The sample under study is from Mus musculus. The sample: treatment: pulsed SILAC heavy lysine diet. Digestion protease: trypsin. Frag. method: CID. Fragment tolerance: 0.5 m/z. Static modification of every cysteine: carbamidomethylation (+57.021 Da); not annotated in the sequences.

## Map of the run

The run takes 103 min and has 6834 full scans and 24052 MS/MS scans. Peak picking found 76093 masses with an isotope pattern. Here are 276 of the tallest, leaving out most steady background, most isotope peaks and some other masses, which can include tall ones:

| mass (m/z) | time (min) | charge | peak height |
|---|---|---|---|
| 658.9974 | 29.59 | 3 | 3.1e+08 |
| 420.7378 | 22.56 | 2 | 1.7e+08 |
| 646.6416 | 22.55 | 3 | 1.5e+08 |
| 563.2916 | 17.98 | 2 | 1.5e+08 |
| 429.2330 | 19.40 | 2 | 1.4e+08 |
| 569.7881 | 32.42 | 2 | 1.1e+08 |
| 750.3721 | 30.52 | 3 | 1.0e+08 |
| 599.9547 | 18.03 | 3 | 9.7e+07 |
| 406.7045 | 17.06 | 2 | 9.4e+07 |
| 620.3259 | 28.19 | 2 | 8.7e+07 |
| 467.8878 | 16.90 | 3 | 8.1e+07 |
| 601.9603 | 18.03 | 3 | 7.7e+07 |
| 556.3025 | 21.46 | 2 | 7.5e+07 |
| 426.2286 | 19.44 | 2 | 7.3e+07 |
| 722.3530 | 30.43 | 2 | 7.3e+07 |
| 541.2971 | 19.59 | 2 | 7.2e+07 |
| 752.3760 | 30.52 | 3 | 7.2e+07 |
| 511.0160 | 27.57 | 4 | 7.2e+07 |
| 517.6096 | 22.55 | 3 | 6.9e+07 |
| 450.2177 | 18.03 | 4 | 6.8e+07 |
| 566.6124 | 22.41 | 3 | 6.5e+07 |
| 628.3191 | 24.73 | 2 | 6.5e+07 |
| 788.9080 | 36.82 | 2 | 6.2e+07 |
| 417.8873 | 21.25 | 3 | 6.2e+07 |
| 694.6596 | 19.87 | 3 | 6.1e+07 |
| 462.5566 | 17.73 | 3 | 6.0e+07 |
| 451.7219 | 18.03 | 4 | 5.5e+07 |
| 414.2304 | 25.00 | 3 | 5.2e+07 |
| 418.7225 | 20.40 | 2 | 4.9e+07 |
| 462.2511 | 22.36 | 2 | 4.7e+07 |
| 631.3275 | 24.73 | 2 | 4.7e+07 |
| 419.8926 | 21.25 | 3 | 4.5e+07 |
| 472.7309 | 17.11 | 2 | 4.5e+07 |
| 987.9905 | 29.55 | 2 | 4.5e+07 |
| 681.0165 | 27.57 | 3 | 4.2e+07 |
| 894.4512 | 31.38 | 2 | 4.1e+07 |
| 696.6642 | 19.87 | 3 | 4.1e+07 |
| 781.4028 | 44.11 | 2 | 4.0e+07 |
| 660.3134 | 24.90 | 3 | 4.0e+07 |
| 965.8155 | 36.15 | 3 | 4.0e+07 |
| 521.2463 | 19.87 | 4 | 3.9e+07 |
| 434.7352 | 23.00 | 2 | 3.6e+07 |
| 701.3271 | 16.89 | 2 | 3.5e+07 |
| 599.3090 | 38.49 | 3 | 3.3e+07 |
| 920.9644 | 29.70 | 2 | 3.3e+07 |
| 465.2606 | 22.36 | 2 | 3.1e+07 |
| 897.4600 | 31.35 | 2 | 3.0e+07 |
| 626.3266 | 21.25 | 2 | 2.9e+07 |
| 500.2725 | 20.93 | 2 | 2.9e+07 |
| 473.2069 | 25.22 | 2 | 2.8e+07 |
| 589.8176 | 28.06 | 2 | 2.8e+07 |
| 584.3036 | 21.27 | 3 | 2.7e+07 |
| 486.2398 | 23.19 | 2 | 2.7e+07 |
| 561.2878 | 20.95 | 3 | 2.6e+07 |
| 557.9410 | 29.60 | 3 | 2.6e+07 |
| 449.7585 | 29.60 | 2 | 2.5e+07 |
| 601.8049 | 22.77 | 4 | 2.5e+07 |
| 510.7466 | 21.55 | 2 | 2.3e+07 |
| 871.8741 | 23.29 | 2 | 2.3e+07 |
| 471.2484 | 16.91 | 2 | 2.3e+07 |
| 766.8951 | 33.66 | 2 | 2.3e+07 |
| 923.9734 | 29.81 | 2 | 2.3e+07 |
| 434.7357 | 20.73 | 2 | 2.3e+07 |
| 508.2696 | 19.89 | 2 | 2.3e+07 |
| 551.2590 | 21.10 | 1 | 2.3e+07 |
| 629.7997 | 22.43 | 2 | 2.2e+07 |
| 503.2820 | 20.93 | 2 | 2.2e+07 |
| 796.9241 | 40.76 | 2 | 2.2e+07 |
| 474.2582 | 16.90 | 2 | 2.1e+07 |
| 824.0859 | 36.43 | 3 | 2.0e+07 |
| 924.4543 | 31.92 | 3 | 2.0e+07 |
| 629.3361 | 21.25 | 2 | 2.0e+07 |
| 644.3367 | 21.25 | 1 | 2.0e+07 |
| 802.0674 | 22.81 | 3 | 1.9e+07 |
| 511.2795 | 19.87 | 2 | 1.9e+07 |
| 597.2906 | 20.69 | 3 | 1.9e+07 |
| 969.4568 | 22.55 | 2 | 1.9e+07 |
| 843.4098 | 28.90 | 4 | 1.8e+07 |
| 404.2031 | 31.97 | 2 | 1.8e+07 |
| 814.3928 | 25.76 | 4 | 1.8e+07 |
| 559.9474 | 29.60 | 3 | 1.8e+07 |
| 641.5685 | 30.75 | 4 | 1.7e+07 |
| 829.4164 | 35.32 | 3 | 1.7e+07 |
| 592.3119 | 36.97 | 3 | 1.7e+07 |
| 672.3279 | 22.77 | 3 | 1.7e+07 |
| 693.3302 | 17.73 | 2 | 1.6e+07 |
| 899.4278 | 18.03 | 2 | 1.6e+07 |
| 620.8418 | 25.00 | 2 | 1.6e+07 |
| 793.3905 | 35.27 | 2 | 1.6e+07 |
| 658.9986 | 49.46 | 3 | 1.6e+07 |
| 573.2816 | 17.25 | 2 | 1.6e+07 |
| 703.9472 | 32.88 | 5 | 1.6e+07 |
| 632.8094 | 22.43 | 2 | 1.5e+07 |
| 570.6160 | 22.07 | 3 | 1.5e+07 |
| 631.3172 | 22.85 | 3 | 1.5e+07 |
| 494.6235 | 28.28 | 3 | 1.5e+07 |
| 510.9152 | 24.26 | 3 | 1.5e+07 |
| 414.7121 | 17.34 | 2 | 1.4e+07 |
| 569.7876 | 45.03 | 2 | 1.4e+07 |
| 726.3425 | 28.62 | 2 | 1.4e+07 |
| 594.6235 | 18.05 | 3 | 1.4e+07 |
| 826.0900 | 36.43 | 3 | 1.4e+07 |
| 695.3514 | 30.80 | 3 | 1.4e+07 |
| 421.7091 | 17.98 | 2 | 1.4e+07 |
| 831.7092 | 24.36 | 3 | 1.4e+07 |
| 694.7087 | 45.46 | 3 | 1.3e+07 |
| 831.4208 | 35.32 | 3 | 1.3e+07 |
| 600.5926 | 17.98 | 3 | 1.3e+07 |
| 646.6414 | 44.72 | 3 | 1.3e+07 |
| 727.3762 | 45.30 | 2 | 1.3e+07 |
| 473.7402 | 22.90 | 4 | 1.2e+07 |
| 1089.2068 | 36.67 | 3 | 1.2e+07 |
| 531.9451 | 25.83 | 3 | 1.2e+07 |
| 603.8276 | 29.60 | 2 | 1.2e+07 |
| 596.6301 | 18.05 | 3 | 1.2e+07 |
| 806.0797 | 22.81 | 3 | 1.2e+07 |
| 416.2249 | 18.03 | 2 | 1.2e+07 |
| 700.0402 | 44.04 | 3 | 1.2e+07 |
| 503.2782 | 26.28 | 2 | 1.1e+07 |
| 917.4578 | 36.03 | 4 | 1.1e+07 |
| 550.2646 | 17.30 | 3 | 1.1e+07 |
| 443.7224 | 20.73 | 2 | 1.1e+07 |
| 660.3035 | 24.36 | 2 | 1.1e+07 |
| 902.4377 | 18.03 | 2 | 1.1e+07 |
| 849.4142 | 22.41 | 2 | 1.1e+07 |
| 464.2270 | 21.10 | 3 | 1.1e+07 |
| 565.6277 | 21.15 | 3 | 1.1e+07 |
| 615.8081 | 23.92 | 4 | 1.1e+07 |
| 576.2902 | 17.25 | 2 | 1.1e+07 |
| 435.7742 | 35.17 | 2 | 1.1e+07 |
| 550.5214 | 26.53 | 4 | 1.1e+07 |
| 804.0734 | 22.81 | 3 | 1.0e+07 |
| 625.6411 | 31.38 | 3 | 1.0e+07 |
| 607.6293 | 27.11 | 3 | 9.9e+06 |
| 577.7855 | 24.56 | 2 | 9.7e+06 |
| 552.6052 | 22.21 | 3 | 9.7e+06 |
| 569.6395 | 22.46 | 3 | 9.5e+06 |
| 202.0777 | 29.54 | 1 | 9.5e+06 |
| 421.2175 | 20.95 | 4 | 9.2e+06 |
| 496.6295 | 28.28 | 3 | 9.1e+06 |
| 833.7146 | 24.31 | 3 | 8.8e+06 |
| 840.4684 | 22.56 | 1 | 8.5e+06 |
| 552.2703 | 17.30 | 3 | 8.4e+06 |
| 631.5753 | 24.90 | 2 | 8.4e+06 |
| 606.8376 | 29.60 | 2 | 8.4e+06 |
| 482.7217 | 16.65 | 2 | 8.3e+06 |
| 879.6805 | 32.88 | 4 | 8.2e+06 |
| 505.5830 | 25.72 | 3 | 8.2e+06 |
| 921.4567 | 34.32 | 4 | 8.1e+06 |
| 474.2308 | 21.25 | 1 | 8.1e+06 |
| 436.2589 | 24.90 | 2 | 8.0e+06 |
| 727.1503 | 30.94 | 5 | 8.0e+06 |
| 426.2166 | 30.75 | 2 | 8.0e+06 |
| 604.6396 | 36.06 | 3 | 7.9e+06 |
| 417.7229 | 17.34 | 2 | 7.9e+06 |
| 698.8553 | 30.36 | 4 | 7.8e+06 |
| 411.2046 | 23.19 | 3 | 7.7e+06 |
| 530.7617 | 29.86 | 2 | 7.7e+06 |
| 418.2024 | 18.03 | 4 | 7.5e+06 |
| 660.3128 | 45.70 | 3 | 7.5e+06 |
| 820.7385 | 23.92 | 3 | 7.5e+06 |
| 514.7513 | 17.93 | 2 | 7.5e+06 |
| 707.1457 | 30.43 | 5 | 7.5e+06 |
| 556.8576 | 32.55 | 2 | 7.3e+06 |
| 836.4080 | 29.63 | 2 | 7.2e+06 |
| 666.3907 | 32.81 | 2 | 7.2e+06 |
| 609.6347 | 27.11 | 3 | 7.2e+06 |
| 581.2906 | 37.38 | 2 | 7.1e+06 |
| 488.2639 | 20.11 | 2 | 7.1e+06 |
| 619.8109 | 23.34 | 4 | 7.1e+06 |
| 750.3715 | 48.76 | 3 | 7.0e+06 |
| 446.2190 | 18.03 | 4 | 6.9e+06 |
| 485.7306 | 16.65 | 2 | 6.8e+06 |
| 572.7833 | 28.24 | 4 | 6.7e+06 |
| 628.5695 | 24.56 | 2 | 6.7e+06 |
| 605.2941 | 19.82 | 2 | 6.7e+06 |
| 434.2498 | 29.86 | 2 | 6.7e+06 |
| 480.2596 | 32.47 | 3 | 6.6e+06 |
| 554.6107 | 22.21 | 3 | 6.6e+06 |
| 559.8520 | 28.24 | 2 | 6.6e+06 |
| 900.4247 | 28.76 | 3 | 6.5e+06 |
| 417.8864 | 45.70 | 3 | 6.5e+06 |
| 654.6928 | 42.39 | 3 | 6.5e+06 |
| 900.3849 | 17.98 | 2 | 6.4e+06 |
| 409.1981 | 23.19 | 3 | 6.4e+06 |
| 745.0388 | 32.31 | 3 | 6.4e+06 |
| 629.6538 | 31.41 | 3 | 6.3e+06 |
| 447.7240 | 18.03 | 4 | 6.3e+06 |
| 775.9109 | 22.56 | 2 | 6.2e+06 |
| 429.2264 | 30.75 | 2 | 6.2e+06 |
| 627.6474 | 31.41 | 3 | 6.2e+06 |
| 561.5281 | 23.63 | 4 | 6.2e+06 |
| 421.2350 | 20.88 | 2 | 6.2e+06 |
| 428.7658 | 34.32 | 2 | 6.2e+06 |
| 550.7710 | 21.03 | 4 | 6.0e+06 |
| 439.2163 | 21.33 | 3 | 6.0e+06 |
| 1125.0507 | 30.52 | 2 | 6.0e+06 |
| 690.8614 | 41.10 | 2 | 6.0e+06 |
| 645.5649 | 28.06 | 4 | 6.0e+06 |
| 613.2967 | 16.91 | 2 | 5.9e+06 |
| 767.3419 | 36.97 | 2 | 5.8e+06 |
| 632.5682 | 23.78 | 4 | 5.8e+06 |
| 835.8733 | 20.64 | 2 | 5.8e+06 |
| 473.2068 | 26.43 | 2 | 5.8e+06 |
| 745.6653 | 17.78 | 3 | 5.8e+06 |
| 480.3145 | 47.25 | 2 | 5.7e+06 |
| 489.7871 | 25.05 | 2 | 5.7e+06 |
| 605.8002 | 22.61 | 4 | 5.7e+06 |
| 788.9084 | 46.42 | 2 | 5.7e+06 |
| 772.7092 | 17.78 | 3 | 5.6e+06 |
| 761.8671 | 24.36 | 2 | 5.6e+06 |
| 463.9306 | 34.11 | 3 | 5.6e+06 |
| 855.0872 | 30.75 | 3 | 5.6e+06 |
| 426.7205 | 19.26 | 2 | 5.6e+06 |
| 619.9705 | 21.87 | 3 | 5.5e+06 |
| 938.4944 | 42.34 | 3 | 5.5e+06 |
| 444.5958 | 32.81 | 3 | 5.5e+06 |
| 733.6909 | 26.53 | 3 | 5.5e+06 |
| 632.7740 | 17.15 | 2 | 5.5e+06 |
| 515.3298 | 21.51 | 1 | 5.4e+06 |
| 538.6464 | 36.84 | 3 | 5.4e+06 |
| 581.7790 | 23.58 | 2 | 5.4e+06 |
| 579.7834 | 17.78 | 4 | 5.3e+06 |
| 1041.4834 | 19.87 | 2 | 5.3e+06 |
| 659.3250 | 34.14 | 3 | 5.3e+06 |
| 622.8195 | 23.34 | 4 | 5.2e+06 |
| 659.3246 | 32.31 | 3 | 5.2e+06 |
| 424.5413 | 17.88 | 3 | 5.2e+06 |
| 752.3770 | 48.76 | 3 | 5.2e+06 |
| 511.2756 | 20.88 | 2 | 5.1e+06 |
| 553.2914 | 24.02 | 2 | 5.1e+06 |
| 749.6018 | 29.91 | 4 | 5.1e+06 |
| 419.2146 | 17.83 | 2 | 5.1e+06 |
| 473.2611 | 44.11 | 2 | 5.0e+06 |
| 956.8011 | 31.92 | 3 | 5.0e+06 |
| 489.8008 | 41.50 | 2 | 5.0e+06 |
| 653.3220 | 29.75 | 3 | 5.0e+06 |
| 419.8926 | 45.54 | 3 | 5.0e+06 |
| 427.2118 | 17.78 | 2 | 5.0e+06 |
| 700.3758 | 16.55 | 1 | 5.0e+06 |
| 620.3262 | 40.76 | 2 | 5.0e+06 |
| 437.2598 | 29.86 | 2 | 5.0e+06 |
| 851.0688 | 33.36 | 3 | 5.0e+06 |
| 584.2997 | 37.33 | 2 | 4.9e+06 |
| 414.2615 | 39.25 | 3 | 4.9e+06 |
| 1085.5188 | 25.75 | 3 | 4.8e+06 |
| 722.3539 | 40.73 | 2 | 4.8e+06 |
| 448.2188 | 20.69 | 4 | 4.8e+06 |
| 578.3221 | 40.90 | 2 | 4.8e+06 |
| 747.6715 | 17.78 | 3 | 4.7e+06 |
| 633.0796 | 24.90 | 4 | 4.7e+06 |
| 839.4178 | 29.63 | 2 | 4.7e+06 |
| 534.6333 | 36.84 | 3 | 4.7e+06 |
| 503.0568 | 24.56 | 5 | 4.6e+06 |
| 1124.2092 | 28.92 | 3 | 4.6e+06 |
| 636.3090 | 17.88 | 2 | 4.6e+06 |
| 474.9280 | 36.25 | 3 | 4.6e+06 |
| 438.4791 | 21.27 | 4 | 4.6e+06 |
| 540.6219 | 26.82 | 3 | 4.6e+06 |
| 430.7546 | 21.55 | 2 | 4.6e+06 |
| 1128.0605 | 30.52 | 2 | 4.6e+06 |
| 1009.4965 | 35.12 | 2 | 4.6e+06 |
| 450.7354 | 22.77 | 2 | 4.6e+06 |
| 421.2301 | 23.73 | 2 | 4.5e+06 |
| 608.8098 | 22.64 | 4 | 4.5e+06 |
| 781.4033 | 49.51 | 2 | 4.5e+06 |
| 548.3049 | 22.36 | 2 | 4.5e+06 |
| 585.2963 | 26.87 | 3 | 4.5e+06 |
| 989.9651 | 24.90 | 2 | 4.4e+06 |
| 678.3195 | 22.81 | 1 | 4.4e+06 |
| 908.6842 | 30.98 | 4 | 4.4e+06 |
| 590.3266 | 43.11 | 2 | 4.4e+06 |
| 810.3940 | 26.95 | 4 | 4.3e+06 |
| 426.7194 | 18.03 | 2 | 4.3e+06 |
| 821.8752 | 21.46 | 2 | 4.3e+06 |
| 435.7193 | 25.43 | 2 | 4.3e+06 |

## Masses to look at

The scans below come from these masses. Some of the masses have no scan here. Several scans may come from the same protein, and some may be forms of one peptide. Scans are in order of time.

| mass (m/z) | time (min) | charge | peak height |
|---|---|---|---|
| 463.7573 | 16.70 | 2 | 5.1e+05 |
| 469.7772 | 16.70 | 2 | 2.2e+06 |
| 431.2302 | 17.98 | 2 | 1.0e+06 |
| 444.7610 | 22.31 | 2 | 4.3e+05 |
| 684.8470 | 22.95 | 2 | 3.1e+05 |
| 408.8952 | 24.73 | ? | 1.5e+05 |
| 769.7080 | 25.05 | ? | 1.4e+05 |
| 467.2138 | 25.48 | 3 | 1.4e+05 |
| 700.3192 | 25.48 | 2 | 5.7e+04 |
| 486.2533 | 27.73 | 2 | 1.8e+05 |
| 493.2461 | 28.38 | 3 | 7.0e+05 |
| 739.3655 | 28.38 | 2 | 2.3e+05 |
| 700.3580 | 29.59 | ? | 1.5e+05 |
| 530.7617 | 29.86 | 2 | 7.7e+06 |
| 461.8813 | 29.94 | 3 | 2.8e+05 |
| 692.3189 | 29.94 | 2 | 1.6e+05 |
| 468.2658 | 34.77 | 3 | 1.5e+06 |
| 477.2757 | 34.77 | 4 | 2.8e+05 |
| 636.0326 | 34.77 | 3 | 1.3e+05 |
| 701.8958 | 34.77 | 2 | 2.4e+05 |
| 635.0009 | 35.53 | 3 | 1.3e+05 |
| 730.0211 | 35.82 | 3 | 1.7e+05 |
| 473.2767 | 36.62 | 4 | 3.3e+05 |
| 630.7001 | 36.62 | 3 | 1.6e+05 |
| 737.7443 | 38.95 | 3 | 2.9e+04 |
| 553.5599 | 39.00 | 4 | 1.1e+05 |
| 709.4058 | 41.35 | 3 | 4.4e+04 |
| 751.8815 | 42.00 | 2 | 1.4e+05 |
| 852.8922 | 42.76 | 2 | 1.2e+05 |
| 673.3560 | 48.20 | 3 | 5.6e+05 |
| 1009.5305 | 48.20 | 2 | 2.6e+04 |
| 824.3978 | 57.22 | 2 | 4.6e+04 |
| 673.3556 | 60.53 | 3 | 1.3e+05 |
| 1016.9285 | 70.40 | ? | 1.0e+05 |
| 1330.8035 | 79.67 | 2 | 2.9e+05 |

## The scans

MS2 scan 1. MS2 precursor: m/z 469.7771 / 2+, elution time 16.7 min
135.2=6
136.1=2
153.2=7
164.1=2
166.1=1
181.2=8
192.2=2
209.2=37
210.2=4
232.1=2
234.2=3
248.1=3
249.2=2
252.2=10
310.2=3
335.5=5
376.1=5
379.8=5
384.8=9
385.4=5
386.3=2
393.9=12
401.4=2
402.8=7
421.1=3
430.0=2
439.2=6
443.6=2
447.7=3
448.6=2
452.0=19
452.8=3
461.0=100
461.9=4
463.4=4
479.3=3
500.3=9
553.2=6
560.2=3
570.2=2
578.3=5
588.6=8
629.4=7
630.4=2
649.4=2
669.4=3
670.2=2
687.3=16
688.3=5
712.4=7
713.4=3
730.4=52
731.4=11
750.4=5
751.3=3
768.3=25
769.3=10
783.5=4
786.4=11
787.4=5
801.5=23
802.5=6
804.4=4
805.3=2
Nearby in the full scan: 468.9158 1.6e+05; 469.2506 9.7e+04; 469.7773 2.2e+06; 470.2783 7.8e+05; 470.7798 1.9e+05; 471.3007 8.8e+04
Interpreted peaks: 135.2 y1-H2O; 153.2 y1; 181.2 a2; 209.2 b2; 234.2 y2-H2O; 252.2 y2; 310.2 b3; 384.8 b7-H2O++; 393.9 b7++; 421.1 b4-H2O; 439.2 b4; 461.0 precursor-H2O++; 500.3 y4; 553.2 b5; 629.4 y5; 630.4 y5 isotope; 669.4 b6-H2O; 687.3 b6; 688.3 b6 isotope; 712.4 y6-H2O; 730.4 y6; 731.4 y6 isotope; 768.3 b7-H2O; 783.5 y7-H2O; 786.4 b7; 787.4 b7 isotope; 801.5 y7; 802.5 y7 isotope
Top hit: HATENK(+6)VK(+6)
Certainty: confident
Lower-ranked matches: none
From: Myosin-4 (Myh4, Q5SX39) (or a close relative)

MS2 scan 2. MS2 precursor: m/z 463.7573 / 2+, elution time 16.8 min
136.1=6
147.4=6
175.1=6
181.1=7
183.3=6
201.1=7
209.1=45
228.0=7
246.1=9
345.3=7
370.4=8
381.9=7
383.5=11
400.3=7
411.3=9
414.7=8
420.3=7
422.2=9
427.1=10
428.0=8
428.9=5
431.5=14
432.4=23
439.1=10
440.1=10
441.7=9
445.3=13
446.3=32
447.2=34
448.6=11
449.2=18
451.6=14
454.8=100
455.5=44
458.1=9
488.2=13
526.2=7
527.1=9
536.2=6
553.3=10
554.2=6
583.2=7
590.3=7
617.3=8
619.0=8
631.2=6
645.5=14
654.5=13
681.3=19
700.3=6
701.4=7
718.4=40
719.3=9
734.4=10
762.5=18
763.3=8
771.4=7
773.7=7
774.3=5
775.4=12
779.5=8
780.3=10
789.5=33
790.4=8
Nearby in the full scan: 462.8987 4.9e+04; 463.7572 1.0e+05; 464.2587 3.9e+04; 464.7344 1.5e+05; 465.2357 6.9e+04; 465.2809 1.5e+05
Against scan 1, the neutral mass is about 12.04 Da lighter. Recurring here: scan 1's b2, b4 and b5. Shifted by that mass: scan 1's y4 to 488.2, y5 to 617.3, y6 to 718.4, y7 to 789.5.
Interpreted peaks: 181.1 a2; 209.1 b2; 246.1 y2; 439.1 b4; 454.8 precursor-H2O++; 488.2 y4; 536.2 b5-NH3; 553.3 b5; 617.3 y5; 681.3 b6; 700.3 y6-H2O; 701.4 y6-NH3; 718.4 y6; 719.3 y6 isotope; 762.5 b7-H2O; 763.3 b7-H2O isotope; 771.4 y7-H2O; 780.3 b7; 789.5 y7; 790.4 y7 isotope
Top hit: HATENKVK
Certainty: confident
Lower-ranked matches: none
From: Myosin-4 (Myh4, Q5SX39) (or a close relative)

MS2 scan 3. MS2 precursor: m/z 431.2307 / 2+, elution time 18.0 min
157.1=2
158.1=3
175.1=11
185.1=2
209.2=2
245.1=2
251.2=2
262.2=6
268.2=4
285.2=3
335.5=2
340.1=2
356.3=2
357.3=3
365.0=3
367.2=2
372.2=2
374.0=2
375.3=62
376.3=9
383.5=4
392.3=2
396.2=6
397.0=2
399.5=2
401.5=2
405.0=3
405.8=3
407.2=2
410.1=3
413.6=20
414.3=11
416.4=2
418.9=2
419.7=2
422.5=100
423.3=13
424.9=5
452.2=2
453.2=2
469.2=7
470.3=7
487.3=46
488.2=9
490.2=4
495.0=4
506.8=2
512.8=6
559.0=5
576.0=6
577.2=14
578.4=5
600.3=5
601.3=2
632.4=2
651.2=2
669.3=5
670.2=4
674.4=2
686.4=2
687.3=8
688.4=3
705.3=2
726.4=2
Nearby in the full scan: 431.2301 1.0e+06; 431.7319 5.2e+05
Interpreted peaks: 158.1 y1-NH3; 175.1 y1; 245.1 y2-NH3; 262.2 y2; 268.2 b2-NH3; 285.2 b2; 357.3 y3-H2O; 372.2 b3; 375.3 y3; 376.3 y3 isotope; 422.5 precursor-H2O++; 469.2 b4-H2O; 487.3 b4; 488.2 b4 isotope; 490.2 y4; 577.2 y5; 578.4 y5 isotope; 600.3 b5; 601.3 b5 isotope; 669.3 b6-H2O; 687.3 b6; 688.4 b6 isotope
Top hit: QRSDLSR
Certainty: confident
Lower-ranked matches: none
From: Myosin-4 (Myh4, Q5SX39) (or a close relative)

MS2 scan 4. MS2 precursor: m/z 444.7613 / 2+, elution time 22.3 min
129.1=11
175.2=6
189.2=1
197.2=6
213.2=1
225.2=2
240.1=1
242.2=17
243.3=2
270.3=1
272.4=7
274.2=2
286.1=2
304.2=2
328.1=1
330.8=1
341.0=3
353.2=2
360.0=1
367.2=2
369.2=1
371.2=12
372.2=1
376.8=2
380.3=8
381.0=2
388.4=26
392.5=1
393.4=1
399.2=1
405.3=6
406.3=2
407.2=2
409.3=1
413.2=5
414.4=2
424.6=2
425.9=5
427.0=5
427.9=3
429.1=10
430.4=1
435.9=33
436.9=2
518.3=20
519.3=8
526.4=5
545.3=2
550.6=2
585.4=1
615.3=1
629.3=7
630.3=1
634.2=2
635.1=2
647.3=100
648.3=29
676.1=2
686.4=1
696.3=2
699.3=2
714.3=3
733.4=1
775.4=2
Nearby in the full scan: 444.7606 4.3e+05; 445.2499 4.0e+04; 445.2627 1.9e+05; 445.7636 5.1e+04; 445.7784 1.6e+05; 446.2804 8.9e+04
Interpreted peaks: 175.2 y1; 242.2 b2; 286.1 y2-H2O; 304.2 y2; 353.2 b3-H2O; 371.2 b3; 372.2 b3 isotope; 388.4 y6++; 405.3 y3; 406.3 y3 isotope; 435.9 precursor-H2O++; 518.3 y4; 519.3 y4 isotope; 629.3 y5-H2O; 647.3 y5; 648.3 y5 isotope; 714.3 b6; 775.4 y6
Top hit: IKELTER
Certainty: confident
Lower-ranked matches: none
From: Myosin-4 (Myh4, Q5SX39)

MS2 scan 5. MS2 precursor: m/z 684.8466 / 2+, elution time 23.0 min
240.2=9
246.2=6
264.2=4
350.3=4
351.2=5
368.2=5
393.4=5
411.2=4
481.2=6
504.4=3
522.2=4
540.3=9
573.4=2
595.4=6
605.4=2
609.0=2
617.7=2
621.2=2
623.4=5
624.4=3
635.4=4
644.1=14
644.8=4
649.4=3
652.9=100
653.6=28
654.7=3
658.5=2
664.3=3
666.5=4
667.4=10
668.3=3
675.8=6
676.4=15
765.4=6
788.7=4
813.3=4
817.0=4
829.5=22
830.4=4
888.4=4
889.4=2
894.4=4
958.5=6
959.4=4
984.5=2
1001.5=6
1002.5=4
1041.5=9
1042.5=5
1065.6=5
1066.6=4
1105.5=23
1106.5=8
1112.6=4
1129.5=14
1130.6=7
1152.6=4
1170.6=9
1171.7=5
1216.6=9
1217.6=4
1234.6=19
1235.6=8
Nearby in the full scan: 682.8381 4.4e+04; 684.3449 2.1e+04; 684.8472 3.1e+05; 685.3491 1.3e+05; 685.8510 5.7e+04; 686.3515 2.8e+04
Interpreted peaks: 240.2 y2; 246.2 b2-H2O; 264.2 b2; 350.3 y3-H2O; 351.2 y3-NH3; 368.2 y3; 393.4 b3-H2O; 411.2 b3; 481.2 y4; 522.2 b4-H2O; 540.3 b4; 595.4 y5; 829.5 y7; 830.4 y7 isotope; 888.4 b7; 889.4 b7 isotope; 958.5 y8; 959.4 y8 isotope; 984.5 b8-NH3; 1001.5 b8; 1002.5 b8 isotope; 1105.5 y9; 1106.5 y9 isotope; 1112.6 b9-NH3; 1129.5 b9; 1130.6 b9 isotope; 1216.6 b10; 1234.6 y10; 1235.6 y10 isotope
Top hit: K(+6)EFEM(ox)SNLQSK(+6)
Certainty: confident
Lower-ranked matches: none
From: Myosin-4 (Myh4, Q5SX39) (or a close relative)

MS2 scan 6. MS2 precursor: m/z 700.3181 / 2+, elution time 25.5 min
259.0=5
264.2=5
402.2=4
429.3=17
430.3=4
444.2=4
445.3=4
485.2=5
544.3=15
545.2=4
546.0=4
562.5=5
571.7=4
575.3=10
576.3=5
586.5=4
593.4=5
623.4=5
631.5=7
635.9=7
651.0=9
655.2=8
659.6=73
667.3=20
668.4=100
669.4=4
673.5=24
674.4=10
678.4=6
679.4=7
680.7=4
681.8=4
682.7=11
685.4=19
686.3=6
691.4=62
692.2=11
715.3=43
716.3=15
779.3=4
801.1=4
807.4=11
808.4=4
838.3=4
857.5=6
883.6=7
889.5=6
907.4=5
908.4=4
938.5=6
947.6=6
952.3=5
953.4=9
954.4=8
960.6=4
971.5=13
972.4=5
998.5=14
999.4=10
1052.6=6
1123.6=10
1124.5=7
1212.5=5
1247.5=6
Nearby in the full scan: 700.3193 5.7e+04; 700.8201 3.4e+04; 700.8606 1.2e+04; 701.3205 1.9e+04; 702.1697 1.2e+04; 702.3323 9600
Interpreted peaks: 259.0 b2-H2O; 264.2 y2-H2O; 429.3 y3; 430.3 y3 isotope; 444.2 b4-H2O; 544.3 y4; 545.2 y4 isotope; 575.3 b5-H2O; 593.4 b5; 635.9 y10++; 673.5 y5; 674.4 y5 isotope; 691.4 precursor-H2O++; 807.4 y6; 808.4 y6 isotope; 838.3 b7-H2O; 938.5 y7; 953.4 b8-H2O; 971.5 b8; 972.4 b8 isotope; 1052.6 y8; 1123.6 y9; 1124.5 y9 isotope; 1247.5 b10
Top hit: EM(ox)ANMK(+6)EDFEK(+6)
Certainty: confident
Lower-ranked matches: none
From: Myosin-4 (Myh4, Q5SX39)

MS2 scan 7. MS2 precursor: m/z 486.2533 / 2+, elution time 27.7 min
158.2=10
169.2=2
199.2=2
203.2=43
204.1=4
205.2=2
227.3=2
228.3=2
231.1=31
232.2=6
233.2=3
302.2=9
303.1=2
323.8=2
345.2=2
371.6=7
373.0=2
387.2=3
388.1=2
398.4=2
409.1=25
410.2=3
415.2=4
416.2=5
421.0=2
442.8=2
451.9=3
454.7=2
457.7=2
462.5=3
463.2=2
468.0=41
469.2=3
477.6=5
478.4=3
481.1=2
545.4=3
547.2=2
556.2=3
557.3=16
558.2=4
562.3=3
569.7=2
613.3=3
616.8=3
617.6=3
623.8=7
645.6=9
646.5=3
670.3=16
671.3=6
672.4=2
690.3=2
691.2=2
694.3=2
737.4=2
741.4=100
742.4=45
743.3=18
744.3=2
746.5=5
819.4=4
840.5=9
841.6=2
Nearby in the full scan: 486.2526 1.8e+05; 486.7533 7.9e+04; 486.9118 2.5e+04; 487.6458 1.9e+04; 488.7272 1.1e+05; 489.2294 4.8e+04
Interpreted peaks: 203.2 a2; 231.1 b2; 302.2 b3; 415.2 b4; 557.3 y4; 558.2 y4 isotope; 562.3 b5; 670.3 y5; 671.3 y5 isotope; 741.4 y6; 742.4 y6 isotope; 819.4 b7; 840.5 y7; 841.6 y7 isotope
Top hit: MVALM(ox)QEK(+6)
Certainty: confident
Lower-ranked matches: none
From: Myosin-4 (Myh4, Q5SX39) (or a close relative)

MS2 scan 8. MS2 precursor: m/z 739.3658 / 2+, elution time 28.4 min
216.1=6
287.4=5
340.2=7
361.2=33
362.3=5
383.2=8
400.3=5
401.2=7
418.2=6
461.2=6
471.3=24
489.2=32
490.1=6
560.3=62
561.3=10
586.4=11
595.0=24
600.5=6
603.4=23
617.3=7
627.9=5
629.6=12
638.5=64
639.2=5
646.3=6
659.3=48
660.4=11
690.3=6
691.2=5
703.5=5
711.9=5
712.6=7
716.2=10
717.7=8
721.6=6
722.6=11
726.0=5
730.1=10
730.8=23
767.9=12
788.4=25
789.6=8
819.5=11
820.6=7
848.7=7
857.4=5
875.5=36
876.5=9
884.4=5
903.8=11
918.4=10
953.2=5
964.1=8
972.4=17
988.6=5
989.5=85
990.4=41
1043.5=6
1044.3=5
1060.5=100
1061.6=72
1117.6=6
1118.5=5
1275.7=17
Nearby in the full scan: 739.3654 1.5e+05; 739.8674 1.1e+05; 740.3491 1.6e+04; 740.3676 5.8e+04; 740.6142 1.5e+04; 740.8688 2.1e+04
Interpreted peaks: 361.2 y2; 362.3 y2 isotope; 400.3 b4-H2O; 401.2 b4-NH3; 418.2 b4; 461.2 a5; 471.3 b5-H2O or y3-H2O; 489.2 y3 or b5; 560.3 y4; 561.3 y4 isotope; 595.0 y10++; 603.4 b6; 638.5 y11++; 659.3 y5; 660.4 y5 isotope; 690.3 b7; 730.1 precursor-H2O++; 788.4 y6; 789.6 y6 isotope; 819.5 b8; 857.4 y7-H2O; 875.5 y7; 876.5 y7 isotope; 918.4 b9; 972.4 b10-NH3 or y8-NH3; 989.5 y8; 990.4 y8 isotope; 1043.5 y9-NH3; 1060.5 y9; 1061.6 y9 isotope; 1117.6 b11; 1118.5 b11 isotope; 1275.7 y11
Top hit: AMSKANSEVAQWR
Certainty: confident
Lower-ranked matches: none
From: Myosin-4 (Myh4, Q5SX39) (or a close relative)

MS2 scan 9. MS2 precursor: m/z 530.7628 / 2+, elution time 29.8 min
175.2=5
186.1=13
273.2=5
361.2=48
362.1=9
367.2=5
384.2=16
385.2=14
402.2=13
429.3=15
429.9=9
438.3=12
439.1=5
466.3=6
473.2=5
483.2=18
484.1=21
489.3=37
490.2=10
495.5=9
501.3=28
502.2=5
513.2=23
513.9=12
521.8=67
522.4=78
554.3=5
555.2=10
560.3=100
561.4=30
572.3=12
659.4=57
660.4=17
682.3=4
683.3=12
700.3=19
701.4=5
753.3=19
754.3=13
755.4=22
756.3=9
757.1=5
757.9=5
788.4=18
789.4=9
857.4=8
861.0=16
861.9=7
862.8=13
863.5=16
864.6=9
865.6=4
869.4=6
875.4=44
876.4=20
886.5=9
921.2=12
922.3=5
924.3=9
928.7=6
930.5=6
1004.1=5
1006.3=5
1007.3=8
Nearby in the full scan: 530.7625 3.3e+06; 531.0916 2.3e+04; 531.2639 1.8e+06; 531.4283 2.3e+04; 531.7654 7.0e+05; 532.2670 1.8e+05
Against scan 8, the neutral mass is about 417.21 Da lighter. The peaks in common include that scan's y2, y4, y5, y6 and y7. Shifted by that mass: scan 8's b6 to 186.1 (b2 here), b7 to 273.2 (b3 here), b8 to 402.2 (b4 here), b9 to 501.3 (b5 here), b11 to 700.3 (b7 here).
Interpreted peaks: 175.2 y1; 186.1 b2; 273.2 b3; 361.2 y2; 362.1 y2 isotope; 384.2 b4-H2O; 402.2 b4; 438.3 y7++; 473.2 a5; 483.2 b5-H2O; 484.1 b5-NH3; 489.3 y3; 490.2 y3 isotope; 495.5 y8++; 501.3 b5; 502.2 b5 isotope; 521.8 precursor-H2O++; 554.3 b6-H2O; 555.2 b6-NH3; 560.3 y4; 561.4 y4 isotope; 572.3 b6; 659.4 y5; 660.4 y5 isotope; 682.3 b7-H2O; 683.3 b7-NH3; 700.3 b7; 701.4 b7 isotope; 788.4 y6; 789.4 y6 isotope; 857.4 y7-H2O; 869.4 b8-NH3; 875.4 y7; 876.4 y7 isotope; 886.5 b8
Top hit: ANSEVAQWR
Certainty: confident
Lower-ranked matches: none
From: Myosin-4 (Myh4, Q5SX39) (or a close relative)

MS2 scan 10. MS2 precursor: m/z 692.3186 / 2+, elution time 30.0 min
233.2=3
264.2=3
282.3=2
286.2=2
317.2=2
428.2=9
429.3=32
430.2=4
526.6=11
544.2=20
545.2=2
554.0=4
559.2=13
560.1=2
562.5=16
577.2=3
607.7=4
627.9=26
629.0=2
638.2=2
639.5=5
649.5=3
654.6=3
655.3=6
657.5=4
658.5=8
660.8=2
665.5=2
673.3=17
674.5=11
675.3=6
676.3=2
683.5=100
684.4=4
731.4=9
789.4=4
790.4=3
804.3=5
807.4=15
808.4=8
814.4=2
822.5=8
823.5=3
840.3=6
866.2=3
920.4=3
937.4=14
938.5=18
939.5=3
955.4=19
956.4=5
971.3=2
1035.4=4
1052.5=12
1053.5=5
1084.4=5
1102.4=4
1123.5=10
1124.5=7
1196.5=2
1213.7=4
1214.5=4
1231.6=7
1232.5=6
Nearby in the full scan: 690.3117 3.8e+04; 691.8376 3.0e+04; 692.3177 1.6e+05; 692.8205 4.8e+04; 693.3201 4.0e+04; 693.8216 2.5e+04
Compared with scan 6, this peptide measures about 16.00 Da lighter. The peaks in common include scan 6's y3, y4, y5, y6, y7, y8 and y9. Shifted by that mass, divided by the ion's charge: scan 6's b5 to 577.2, b8 to 955.4, b10 to 1231.6, y10++ to 627.9.
Interpreted peaks: 233.2 a2; 264.2 y2-H2O; 282.3 y2; 428.2 b4-H2O; 429.3 y3; 430.2 y3 isotope; 526.6 y8++; 544.2 y4; 545.2 y4 isotope; 559.2 b5-H2O; 562.5 y9++; 577.2 b5; 627.9 y10++; 655.3 y5-H2O; 673.3 y5; 683.5 precursor-H2O++; 789.4 y6-H2O; 807.4 y6; 808.4 y6 isotope; 822.5 b7-H2O; 823.5 b7-H2O isotope; 840.3 b7; 920.4 y7-H2O; 937.4 b8-H2O; 938.5 y7; 939.5 y7 isotope; 955.4 b8; 956.4 b8 isotope; 1052.5 y8; 1053.5 y8 isotope; 1084.4 b9-H2O; 1102.4 b9; 1123.5 y9; 1124.5 y9 isotope; 1214.5 b10-NH3; 1231.6 b10; 1232.5 b10 isotope
Top hit: EMANMK(+6)EDFEK(+6)
Certainty: confident
Lower-ranked matches: none
From: Myosin-4 (Myh4, Q5SX39)

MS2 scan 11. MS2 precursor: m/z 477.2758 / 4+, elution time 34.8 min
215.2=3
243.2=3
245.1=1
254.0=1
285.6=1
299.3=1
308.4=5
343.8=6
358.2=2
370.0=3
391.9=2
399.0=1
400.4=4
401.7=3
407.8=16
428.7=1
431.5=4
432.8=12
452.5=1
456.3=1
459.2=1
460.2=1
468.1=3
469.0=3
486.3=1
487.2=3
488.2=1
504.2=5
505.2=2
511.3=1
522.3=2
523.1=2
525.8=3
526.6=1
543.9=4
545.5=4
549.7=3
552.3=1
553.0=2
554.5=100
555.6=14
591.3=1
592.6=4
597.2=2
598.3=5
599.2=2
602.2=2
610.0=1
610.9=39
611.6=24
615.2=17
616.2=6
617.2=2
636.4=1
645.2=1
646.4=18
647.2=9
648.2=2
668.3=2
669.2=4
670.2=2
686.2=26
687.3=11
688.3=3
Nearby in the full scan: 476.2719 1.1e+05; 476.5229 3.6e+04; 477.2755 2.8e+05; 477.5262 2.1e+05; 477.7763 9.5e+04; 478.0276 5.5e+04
Interpreted peaks: 215.2 a2; 243.2 b2; 400.4 y3; 407.8 y10+++; 487.2 b4; 488.2 b4 isotope; 525.8 y8++; 554.5 y9++; 610.9 y10++; 615.2 b5; 616.2 b5 isotope; 646.4 y11++; 686.2 b6; 687.3 b6 isotope
Top hit: IEDEQALGM(ox)QLQK(+6)K(+6)IK(+6)
Certainty: confident
Lower-ranked matches: none
From: Myosin-4 (Myh4, Q5SX39) (or a close relative)

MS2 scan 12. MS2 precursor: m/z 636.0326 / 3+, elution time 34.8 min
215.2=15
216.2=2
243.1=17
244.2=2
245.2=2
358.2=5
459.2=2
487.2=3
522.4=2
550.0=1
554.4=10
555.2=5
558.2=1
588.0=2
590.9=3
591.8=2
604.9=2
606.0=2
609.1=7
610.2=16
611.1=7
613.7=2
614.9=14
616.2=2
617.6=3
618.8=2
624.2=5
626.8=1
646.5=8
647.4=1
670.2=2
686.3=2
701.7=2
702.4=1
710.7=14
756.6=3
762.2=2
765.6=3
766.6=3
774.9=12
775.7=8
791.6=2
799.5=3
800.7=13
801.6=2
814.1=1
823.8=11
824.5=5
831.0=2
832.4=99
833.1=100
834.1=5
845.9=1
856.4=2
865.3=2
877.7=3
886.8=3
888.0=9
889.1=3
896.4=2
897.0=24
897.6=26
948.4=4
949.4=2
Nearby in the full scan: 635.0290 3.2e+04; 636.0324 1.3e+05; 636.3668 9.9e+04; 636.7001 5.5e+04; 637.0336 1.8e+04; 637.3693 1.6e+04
Same neutral mass as scan 11, in a different charge state and at about the same time. Recurring here: that scan's b2, b4, b6, y9++ and y11++.
Interpreted peaks: 215.2 a2; 243.1 b2; 358.2 b3; 487.2 b4; 554.4 y9++; 646.5 y11++; 686.3 b6; 710.7 y12++; 774.9 y13++; 799.5 b7; 823.8 y14-H2O++ or y14-NH3++; 832.4 y14++; 877.7 b15++; 888.0 y15-H2O++; 897.0 y15++
Top hit: IEDEQALGM(ox)QLQK(+6)K(+6)IK(+6)
Certainty: confident
Lower-ranked matches: none
From: Myosin-4 (Myh4, Q5SX39) (or a close relative)

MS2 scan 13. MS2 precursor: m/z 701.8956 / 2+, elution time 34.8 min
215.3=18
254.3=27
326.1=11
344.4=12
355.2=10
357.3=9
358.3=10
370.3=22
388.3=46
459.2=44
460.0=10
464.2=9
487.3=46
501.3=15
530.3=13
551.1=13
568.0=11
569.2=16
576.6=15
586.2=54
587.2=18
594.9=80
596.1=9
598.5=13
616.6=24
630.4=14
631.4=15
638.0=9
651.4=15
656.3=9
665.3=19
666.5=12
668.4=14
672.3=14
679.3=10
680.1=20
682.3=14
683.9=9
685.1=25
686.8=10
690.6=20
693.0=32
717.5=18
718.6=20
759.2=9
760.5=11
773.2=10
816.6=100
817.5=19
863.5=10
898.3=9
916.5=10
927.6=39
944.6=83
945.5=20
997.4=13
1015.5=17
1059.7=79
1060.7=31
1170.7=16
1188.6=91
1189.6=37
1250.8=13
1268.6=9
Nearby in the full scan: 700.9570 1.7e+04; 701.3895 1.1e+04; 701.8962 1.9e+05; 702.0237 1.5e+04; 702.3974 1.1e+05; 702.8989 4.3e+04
Interpreted peaks: 215.3 b2; 254.3 y2; 326.1 b3-H2O; 344.4 b3; 370.3 y3-H2O; 388.3 y3; 459.2 b4; 460.0 b4 isotope; 487.3 y4; 530.3 y9++; 569.2 b5-H2O; 594.9 y10++; 598.5 y5-H2O; 616.6 y5; 651.4 y11++; 682.3 b6-H2O; 693.0 precursor-H2O++; 816.6 y7; 817.5 y7 isotope; 898.3 b8-H2O; 916.5 b8; 944.6 y8; 945.5 y8 isotope; 997.4 b9-H2O; 1015.5 b9; 1059.7 y9; 1060.7 y9 isotope; 1170.7 y10-H2O; 1188.6 y10; 1189.6 y10 isotope; 1250.8 b11
Top hit: TLEDQLSEVK(+6)TK(+6)
Certainty: confident
Lower-ranked matches: none
From: Myosin-4 (Myh4, Q5SX39)

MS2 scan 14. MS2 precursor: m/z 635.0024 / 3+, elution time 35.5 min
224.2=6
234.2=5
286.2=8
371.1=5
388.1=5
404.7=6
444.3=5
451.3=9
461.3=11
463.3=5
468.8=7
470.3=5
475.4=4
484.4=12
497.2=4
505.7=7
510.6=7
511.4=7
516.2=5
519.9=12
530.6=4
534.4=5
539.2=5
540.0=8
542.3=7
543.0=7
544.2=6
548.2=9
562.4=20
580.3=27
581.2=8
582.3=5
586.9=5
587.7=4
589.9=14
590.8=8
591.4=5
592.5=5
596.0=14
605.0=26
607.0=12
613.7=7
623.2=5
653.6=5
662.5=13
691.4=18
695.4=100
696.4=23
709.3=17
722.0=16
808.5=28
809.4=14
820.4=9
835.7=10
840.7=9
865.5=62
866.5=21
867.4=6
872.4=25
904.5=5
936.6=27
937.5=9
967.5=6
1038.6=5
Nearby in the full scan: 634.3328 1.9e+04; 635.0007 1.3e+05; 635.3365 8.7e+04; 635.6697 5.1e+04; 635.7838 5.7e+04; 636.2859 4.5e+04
Interpreted peaks: 224.2 y2; 234.2 b2; 404.7 y7++; 444.3 b4-NH3; 451.3 y4; 461.3 b4; 468.8 y9++; 484.4 b8++; 519.9 b9++; 542.3 y10++; 548.2 b10++; 562.4 b5; 580.3 y5; 581.2 y5 isotope; 596.0 b11-H2O++ or y16-H2O+++; 605.0 b11++; 607.0 y11++; 662.5 b12++ or y12-H2O++; 691.4 b6; 695.4 y6; 696.4 y6 isotope; 722.0 y13++; 808.5 y7; 809.4 y7 isotope; 820.4 b7; 835.7 y15++; 840.7 b15++; 865.5 y8; 866.5 y8 isotope; 936.6 y9; 937.5 y9 isotope; 967.5 b8; 1038.6 b9
Top hit: VK(+6)NLTEEM(ox)AGLDENIAK(+6)
Certainty: confident
Lower-ranked matches: none
From: Myosin-4 (Myh4, Q5SX39) (or a close relative)

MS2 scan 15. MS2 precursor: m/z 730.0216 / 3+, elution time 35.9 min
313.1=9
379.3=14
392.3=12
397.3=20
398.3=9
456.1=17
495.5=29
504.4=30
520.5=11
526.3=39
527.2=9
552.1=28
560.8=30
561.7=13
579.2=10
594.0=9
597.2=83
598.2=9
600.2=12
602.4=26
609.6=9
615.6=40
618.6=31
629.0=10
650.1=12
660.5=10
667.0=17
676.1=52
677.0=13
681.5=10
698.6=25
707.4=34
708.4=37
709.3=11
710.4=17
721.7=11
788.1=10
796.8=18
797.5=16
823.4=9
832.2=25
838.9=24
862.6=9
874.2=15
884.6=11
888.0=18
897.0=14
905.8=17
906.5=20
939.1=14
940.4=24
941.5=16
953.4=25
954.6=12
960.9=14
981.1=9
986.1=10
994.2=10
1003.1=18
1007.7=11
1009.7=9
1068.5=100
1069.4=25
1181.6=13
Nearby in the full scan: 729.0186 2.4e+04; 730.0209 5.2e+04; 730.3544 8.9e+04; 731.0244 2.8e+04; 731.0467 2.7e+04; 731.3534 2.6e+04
Interpreted peaks: 313.1 b3; 379.3 y3-H2O; 397.3 y3; 504.4 b9++; 526.3 y4; 527.2 y4 isotope; 560.8 b10++; 597.2 y5; 598.2 y5 isotope; 618.6 b11++; 667.0 b12-H2O++; 676.1 b12++; 707.4 y6-H2O; 708.4 y6-NH3; 709.3 y6-NH3 isotope; 796.8 b14++; 832.2 b15++; 874.2 y15++; 906.5 b8; 953.4 y8; 954.6 y8 isotope; 960.9 b17++; 1009.7 b18-H2O++; 1068.5 y9; 1069.4 y9 isotope; 1181.6 y10
Top hit: ALQEAHQQTLDDLQAEEDK(+6)
Certainty: confident
Lower-ranked matches: none
From: Myosin-4 (Myh4, Q5SX39) (or a close relative)

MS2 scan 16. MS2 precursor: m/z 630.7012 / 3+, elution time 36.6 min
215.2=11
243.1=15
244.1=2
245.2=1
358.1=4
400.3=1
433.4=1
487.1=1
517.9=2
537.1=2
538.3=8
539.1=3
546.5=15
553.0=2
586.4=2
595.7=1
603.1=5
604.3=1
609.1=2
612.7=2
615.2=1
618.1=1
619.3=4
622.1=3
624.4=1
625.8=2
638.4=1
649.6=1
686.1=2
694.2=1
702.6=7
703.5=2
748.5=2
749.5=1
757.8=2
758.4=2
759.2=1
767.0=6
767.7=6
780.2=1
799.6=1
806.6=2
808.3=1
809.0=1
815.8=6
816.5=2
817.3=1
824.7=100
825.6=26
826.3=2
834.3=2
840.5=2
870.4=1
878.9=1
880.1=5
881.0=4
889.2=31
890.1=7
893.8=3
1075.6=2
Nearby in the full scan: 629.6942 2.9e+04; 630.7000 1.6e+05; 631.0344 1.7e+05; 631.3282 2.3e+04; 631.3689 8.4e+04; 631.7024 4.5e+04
Relative to scan 11, the neutral mass is about 15.99 Da lighter. The peaks in common include that scan's b2. Moved by the same mass, divided by the ion's charge: scan 11's y9++ to 546.5, y10++ to 603.1.
Interpreted peaks: 215.2 a2; 243.1 b2; 358.1 b3; 538.3 y9-NH3++; 546.5 y9++; 603.1 y10++; 702.6 y12++; 767.0 y13++; 824.7 y14++; 880.1 y15-H2O++; 889.2 y15++
Top hit: IEDEQALGMQLQK(+6)K(+6)IK(+6)
Certainty: confident
Lower-ranked matches: none
From: Myosin-4 (Myh4, Q5SX39) (or a close relative)

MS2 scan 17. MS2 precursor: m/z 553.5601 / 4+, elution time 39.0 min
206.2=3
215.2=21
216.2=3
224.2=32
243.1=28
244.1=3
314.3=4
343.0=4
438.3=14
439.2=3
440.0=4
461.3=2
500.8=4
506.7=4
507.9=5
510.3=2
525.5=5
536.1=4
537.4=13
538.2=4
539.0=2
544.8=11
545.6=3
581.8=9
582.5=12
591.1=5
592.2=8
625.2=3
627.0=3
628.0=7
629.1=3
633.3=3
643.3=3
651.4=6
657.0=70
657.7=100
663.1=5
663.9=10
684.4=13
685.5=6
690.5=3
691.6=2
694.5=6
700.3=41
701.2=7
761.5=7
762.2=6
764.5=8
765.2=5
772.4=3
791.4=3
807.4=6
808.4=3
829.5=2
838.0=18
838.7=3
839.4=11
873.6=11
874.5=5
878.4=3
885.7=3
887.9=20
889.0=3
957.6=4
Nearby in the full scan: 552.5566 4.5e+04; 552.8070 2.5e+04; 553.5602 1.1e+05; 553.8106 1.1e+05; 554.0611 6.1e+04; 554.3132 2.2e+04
Interpreted peaks: 215.2 a2; 224.2 y2; 243.1 b2; 314.3 b3; 438.3 y4; 439.2 y4 isotope; 537.4 y5; 581.8 y11++; 592.2 b16+++; 657.0 y18+++; 684.4 y6; 685.5 y6 isotope; 690.5 b6; 700.3 y19+++; 761.5 y14++; 764.5 b14++; 838.0 b15++; 885.7 y16++; 887.9 b16++; 957.6 y9
Top hit: IEAQNK(+6)PFDAK(+6)SSVFVVDAK(+6)
Certainty: confident
Lower-ranked matches: none
From: Myosin-4 (Myh4, Q5SX39) (or a close relative)

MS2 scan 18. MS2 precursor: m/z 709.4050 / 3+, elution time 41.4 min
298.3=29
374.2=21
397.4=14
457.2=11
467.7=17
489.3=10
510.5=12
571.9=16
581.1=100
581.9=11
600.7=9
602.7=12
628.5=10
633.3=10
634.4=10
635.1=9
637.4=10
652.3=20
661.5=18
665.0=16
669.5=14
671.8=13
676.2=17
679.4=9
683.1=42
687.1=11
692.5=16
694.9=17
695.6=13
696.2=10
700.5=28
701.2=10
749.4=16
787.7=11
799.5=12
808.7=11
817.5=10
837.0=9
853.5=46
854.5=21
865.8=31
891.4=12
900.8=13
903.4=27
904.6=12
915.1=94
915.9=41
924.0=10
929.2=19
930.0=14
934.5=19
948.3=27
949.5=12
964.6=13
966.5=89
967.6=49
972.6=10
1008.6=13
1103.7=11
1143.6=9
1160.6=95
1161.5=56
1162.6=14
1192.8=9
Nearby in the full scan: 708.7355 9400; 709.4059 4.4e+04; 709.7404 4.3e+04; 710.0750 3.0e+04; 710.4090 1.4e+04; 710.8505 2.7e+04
Interpreted peaks: 374.2 y3; 489.3 y4; 581.1 y10++; 637.4 y11++; 749.4 y6; 853.5 b8; 854.5 b8 isotope; 865.8 y16++; 915.1 y17++; 934.5 y8; 966.5 b9; 967.6 b9 isotope; 1143.6 y10-NH3; 1160.6 y10; 1161.5 y10 isotope; 1192.8 b11
Top hit: YK(+6)VLNASAIPEGQFIDSK(+6)K(+6)
Certainty: confident
Lower-ranked matches: none
From: Myosin-4 (Myh4, Q5SX39) (or a close relative)

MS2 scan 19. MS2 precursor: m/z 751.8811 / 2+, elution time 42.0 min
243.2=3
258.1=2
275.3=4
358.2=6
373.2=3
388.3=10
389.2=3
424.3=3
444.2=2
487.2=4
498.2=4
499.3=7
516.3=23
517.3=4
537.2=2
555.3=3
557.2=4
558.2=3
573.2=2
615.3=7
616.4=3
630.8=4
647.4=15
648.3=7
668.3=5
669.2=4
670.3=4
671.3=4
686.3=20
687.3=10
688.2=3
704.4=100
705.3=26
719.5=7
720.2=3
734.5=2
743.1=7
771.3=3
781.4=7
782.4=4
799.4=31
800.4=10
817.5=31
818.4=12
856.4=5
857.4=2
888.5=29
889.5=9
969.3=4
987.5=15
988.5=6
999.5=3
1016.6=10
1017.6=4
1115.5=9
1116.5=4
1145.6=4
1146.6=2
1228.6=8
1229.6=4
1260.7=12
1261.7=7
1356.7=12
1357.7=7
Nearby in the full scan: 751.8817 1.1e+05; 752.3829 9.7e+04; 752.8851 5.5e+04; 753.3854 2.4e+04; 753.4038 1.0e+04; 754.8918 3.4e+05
Against scan 11, the neutral mass is about 403.33 Da lighter. The peaks in common include that scan's b2, b4, b5 and b6.
Interpreted peaks: 243.2 b2; 258.1 y2-NH3; 275.3 y2; 358.2 b3; 388.3 y3; 389.2 y3 isotope; 487.2 b4; 499.3 y4-NH3; 516.3 y4; 517.3 y4 isotope; 615.3 b5; 616.4 b5 isotope; 647.4 y5; 648.3 y5 isotope; 668.3 b6-H2O; 686.3 b6; 687.3 b6 isotope; 704.4 y6; 705.3 y6 isotope; 743.1 precursor-H2O++; 781.4 b7-H2O; 799.4 b7; 800.4 b7 isotope; 817.5 y7; 818.4 y7 isotope; 856.4 b8; 857.4 b8 isotope; 888.5 y8; 889.5 y8 isotope; 987.5 b9; 988.5 b9 isotope; 999.5 y9-NH3; 1016.6 y9; 1017.6 y9 isotope; 1115.5 b10; 1116.5 b10 isotope; 1145.6 y10; 1146.6 y10 isotope; 1228.6 b11; 1229.6 b11 isotope; 1260.7 y11; 1261.7 y11 isotope; 1356.7 b12; 1357.7 b12 isotope
Top hit: IEDEQALGMQLQK
Certainty: confident
Lower-ranked matches: none
From: Myosin-4 (Myh4, Q5SX39) (or a close relative)

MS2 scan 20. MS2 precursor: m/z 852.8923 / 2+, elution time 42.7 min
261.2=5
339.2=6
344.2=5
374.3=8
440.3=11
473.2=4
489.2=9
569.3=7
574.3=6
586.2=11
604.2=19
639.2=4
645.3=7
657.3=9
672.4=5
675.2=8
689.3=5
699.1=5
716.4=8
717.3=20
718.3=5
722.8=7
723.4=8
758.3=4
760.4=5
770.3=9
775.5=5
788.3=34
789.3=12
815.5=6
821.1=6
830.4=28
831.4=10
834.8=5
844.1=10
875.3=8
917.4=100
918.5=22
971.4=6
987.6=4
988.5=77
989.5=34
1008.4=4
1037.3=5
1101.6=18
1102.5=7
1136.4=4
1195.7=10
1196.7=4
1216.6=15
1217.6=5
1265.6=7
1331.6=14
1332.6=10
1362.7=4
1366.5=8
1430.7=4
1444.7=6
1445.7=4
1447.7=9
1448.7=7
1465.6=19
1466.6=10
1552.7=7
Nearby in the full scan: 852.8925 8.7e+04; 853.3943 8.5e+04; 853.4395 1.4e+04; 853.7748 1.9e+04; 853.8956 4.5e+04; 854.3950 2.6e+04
Interpreted peaks: 261.2 b2; 339.2 y3; 374.3 b3; 440.3 y4; 489.2 b4; 569.3 y5; 586.2 b5-H2O; 604.2 b5; 657.3 y12-H2O++; 689.3 a6; 716.4 y6; 717.3 b6; 718.3 b6 isotope; 722.8 y13++; 760.4 a7; 770.3 b7-H2O; 788.3 b7; 789.3 b7 isotope; 830.4 y7; 831.4 y7 isotope; 844.1 precursor-H2O++; 875.3 b8; 917.4 y8; 918.5 y8 isotope; 988.5 y9; 1101.6 y10; 1102.5 y10 isotope; 1136.4 b10; 1216.6 y11; 1217.6 y11 isotope; 1265.6 b11; 1331.6 y12; 1332.6 y12 isotope; 1366.5 b12; 1444.7 y13; 1445.7 y13 isotope; 1447.7 b13-H2O; 1465.6 b13; 1466.6 b13 isotope; 1552.7 b14
Top hit: MEIDDLASNM(ox)ETVSK(+6)
Certainty: confident
Lower-ranked matches: none
From: Myosin-4 (Myh4, Q5SX39)

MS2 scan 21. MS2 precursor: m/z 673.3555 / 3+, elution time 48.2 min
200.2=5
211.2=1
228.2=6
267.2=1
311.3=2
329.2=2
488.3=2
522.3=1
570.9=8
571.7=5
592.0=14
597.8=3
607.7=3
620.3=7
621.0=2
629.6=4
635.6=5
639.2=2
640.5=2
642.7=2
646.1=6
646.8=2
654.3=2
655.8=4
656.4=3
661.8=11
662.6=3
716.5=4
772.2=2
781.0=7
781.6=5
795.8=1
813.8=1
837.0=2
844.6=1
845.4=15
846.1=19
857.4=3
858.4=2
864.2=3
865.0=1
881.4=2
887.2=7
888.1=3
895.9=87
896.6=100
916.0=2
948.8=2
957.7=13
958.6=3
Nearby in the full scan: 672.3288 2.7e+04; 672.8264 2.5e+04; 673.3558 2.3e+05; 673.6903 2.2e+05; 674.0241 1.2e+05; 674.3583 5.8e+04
Interpreted peaks: 200.2 a2; 228.2 b2; 488.3 b9++; 607.7 y11++; 716.5 y13++; 781.0 y14++; 845.4 y15++; 895.9 y16++
Top hit: NLTEEM(ox)AGLDENIAK(+6)LTK(+6)
Certainty: fairly confident
Lower-ranked matches: none
From: Myosin-4 (Myh4, Q5SX39) (or a close relative)

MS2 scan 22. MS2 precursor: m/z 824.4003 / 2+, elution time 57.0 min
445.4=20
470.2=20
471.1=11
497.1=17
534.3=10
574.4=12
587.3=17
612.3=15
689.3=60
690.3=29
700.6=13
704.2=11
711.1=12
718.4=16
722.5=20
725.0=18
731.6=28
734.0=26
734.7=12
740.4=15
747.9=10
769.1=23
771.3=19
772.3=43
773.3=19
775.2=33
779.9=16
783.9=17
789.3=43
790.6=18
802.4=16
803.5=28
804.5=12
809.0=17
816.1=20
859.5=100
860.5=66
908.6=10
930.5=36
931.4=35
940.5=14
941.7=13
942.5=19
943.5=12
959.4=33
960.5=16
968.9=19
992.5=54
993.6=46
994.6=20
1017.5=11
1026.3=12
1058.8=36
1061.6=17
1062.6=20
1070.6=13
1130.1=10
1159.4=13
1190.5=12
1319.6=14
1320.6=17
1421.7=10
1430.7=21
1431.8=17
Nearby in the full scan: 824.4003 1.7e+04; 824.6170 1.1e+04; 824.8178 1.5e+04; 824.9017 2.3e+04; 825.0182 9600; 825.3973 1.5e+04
Interpreted peaks: 445.4 y4; 574.4 y5; 587.3 b5; 689.3 y6; 711.1 y13++; 718.4 b6; 771.3 b7-H2O; 772.3 b7-NH3; 773.3 b7-NH3 isotope; 789.3 b7; 802.4 y7; 859.5 y8; 860.5 y8 isotope; 930.5 y9; 942.5 b9-NH3; 943.5 b9-NH3 isotope; 959.4 b9; 960.5 b9 isotope; 1061.6 y10; 1190.5 y11; 1319.6 y12; 1430.7 b13; 1431.8 b13 isotope
Top hit: NLTEEMAGLDENIAK
Certainty: confident
Lower-ranked matches: none
From: Myosin-4 (Myh4, Q5SX39) (or a close relative)

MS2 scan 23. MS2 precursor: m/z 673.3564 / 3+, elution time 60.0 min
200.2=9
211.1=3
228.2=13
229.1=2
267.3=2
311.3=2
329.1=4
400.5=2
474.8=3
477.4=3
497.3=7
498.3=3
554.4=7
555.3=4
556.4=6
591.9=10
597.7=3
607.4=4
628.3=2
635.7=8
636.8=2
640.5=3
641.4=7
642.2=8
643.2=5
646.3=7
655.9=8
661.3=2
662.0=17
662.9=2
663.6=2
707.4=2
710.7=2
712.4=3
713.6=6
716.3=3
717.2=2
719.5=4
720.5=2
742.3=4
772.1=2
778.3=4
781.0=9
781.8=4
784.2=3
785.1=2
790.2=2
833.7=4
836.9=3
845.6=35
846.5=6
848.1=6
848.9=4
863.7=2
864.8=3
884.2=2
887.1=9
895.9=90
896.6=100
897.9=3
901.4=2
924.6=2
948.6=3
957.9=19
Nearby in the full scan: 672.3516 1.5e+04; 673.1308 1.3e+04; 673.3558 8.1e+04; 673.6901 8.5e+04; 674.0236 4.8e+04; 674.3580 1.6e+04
Same precursor as scan 21, but 12 min later. Shared peaks include that scan's b2, y11++, y14++, y15++ and y16++.
Interpreted peaks: 200.2 a2; 211.1 b2-NH3; 228.2 b2; 329.1 b3; 554.4 y5-H2O; 591.9 y16-H2O+++; 607.4 y11++; 635.7 y17+++; 781.0 y14++; 845.6 y15++; 887.1 y16-H2O++; 895.9 y16++
Top hit: NLTEEM(ox)AGLDENIAK(+6)LTK(+6)
Certainty: fairly confident
Lower-ranked matches: none
From: Myosin-4 (Myh4, Q5SX39) (or a close relative)

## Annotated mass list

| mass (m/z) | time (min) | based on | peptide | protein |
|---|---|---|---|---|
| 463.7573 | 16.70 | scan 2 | HATENKVK | Myh4 (or a close relative) |
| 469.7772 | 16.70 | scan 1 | HATENK(+6)VK(+6) | Myh4 (or a close relative) |
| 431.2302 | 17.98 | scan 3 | QRSDLSR | Myh4 (or a close relative) |
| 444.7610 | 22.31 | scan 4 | IKELTER | Myh4 |
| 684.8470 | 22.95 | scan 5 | K(+6)EFEM(ox)SNLQSK(+6) | Myh4 (or a close relative) |
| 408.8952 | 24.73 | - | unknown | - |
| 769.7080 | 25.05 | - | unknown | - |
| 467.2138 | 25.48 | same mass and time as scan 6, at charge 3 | EM(ox)ANMK(+6)EDFEK(+6) | Myh4 |
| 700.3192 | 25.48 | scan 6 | EM(ox)ANMK(+6)EDFEK(+6) | Myh4 |
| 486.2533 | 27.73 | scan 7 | MVALM(ox)QEK(+6) | Myh4 (or a close relative) |
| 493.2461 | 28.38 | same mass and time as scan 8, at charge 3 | AMSKANSEVAQWR | Myh4 (or a close relative) |
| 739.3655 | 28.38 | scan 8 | AMSKANSEVAQWR | Myh4 (or a close relative) |
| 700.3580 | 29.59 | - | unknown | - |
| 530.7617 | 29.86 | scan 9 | ANSEVAQWR | Myh4 (or a close relative) |
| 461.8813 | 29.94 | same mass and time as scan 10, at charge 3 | EMANMK(+6)EDFEK(+6) | Myh4 |
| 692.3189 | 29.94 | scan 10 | EMANMK(+6)EDFEK(+6) | Myh4 |
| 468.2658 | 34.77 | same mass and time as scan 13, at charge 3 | TLEDQLSEVK(+6)TK(+6) | Myh4 |
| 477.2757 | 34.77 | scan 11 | IEDEQALGM(ox)QLQK(+6)K(+6)IK(+6) | Myh4 (or a close relative) |
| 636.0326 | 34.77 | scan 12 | IEDEQALGM(ox)QLQK(+6)K(+6)IK(+6) | Myh4 (or a close relative) |
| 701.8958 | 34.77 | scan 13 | TLEDQLSEVK(+6)TK(+6) | Myh4 |
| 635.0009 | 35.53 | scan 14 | VK(+6)NLTEEM(ox)AGLDENIAK(+6) | Myh4 (or a close relative) |
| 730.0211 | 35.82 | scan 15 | ALQEAHQQTLDDLQAEEDK(+6) | Myh4 (or a close relative) |
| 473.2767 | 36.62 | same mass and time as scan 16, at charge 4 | IEDEQALGMQLQK(+6)K(+6)IK(+6) | Myh4 (or a close relative) |
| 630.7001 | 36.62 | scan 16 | IEDEQALGMQLQK(+6)K(+6)IK(+6) | Myh4 (or a close relative) |
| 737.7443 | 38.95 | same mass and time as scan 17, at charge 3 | IEAQNK(+6)PFDAK(+6)SSVFVVDAK(+6) | Myh4 (or a close relative) |
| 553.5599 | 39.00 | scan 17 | IEAQNK(+6)PFDAK(+6)SSVFVVDAK(+6) | Myh4 (or a close relative) |
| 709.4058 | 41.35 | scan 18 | YK(+6)VLNASAIPEGQFIDSK(+6)K(+6) | Myh4 (or a close relative) |
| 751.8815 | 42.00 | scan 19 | IEDEQALGMQLQK | Myh4 (or a close relative) |
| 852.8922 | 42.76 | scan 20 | MEIDDLASNM(ox)ETVSK(+6) | Myh4 |
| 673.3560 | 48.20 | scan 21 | NLTEEM(ox)AGLDENIAK(+6)LTK(+6) | Myh4 (or a close relative) |
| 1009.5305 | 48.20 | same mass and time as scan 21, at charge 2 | NLTEEM(ox)AGLDENIAK(+6)LTK(+6) | Myh4 (or a close relative) |
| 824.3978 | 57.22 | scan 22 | NLTEEMAGLDENIAK | Myh4 (or a close relative) |
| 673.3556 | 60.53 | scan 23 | NLTEEM(ox)AGLDENIAK(+6)LTK(+6) | Myh4 (or a close relative) |
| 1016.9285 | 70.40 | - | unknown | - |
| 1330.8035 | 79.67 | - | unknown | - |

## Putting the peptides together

- Scans 1, 2, 3, 4, 5, 6, 7, 8, 9, 10, 11, 12, 13, 14, 15, 16, 17, 18, 19, 20, 21, 22 and 23: 18 peptides of Myosin-4 (Myh4, Q5SX39). These scans cover residues 25-44, 726-744, 852-862, 881-888, 923-929, 973-998, 1002-1020, 1087-1113, 1139-1145, 1230-1244, 1255-1266 and 1364-1376 of its 1939 residues. 14 of the peptides could also come from a close relative.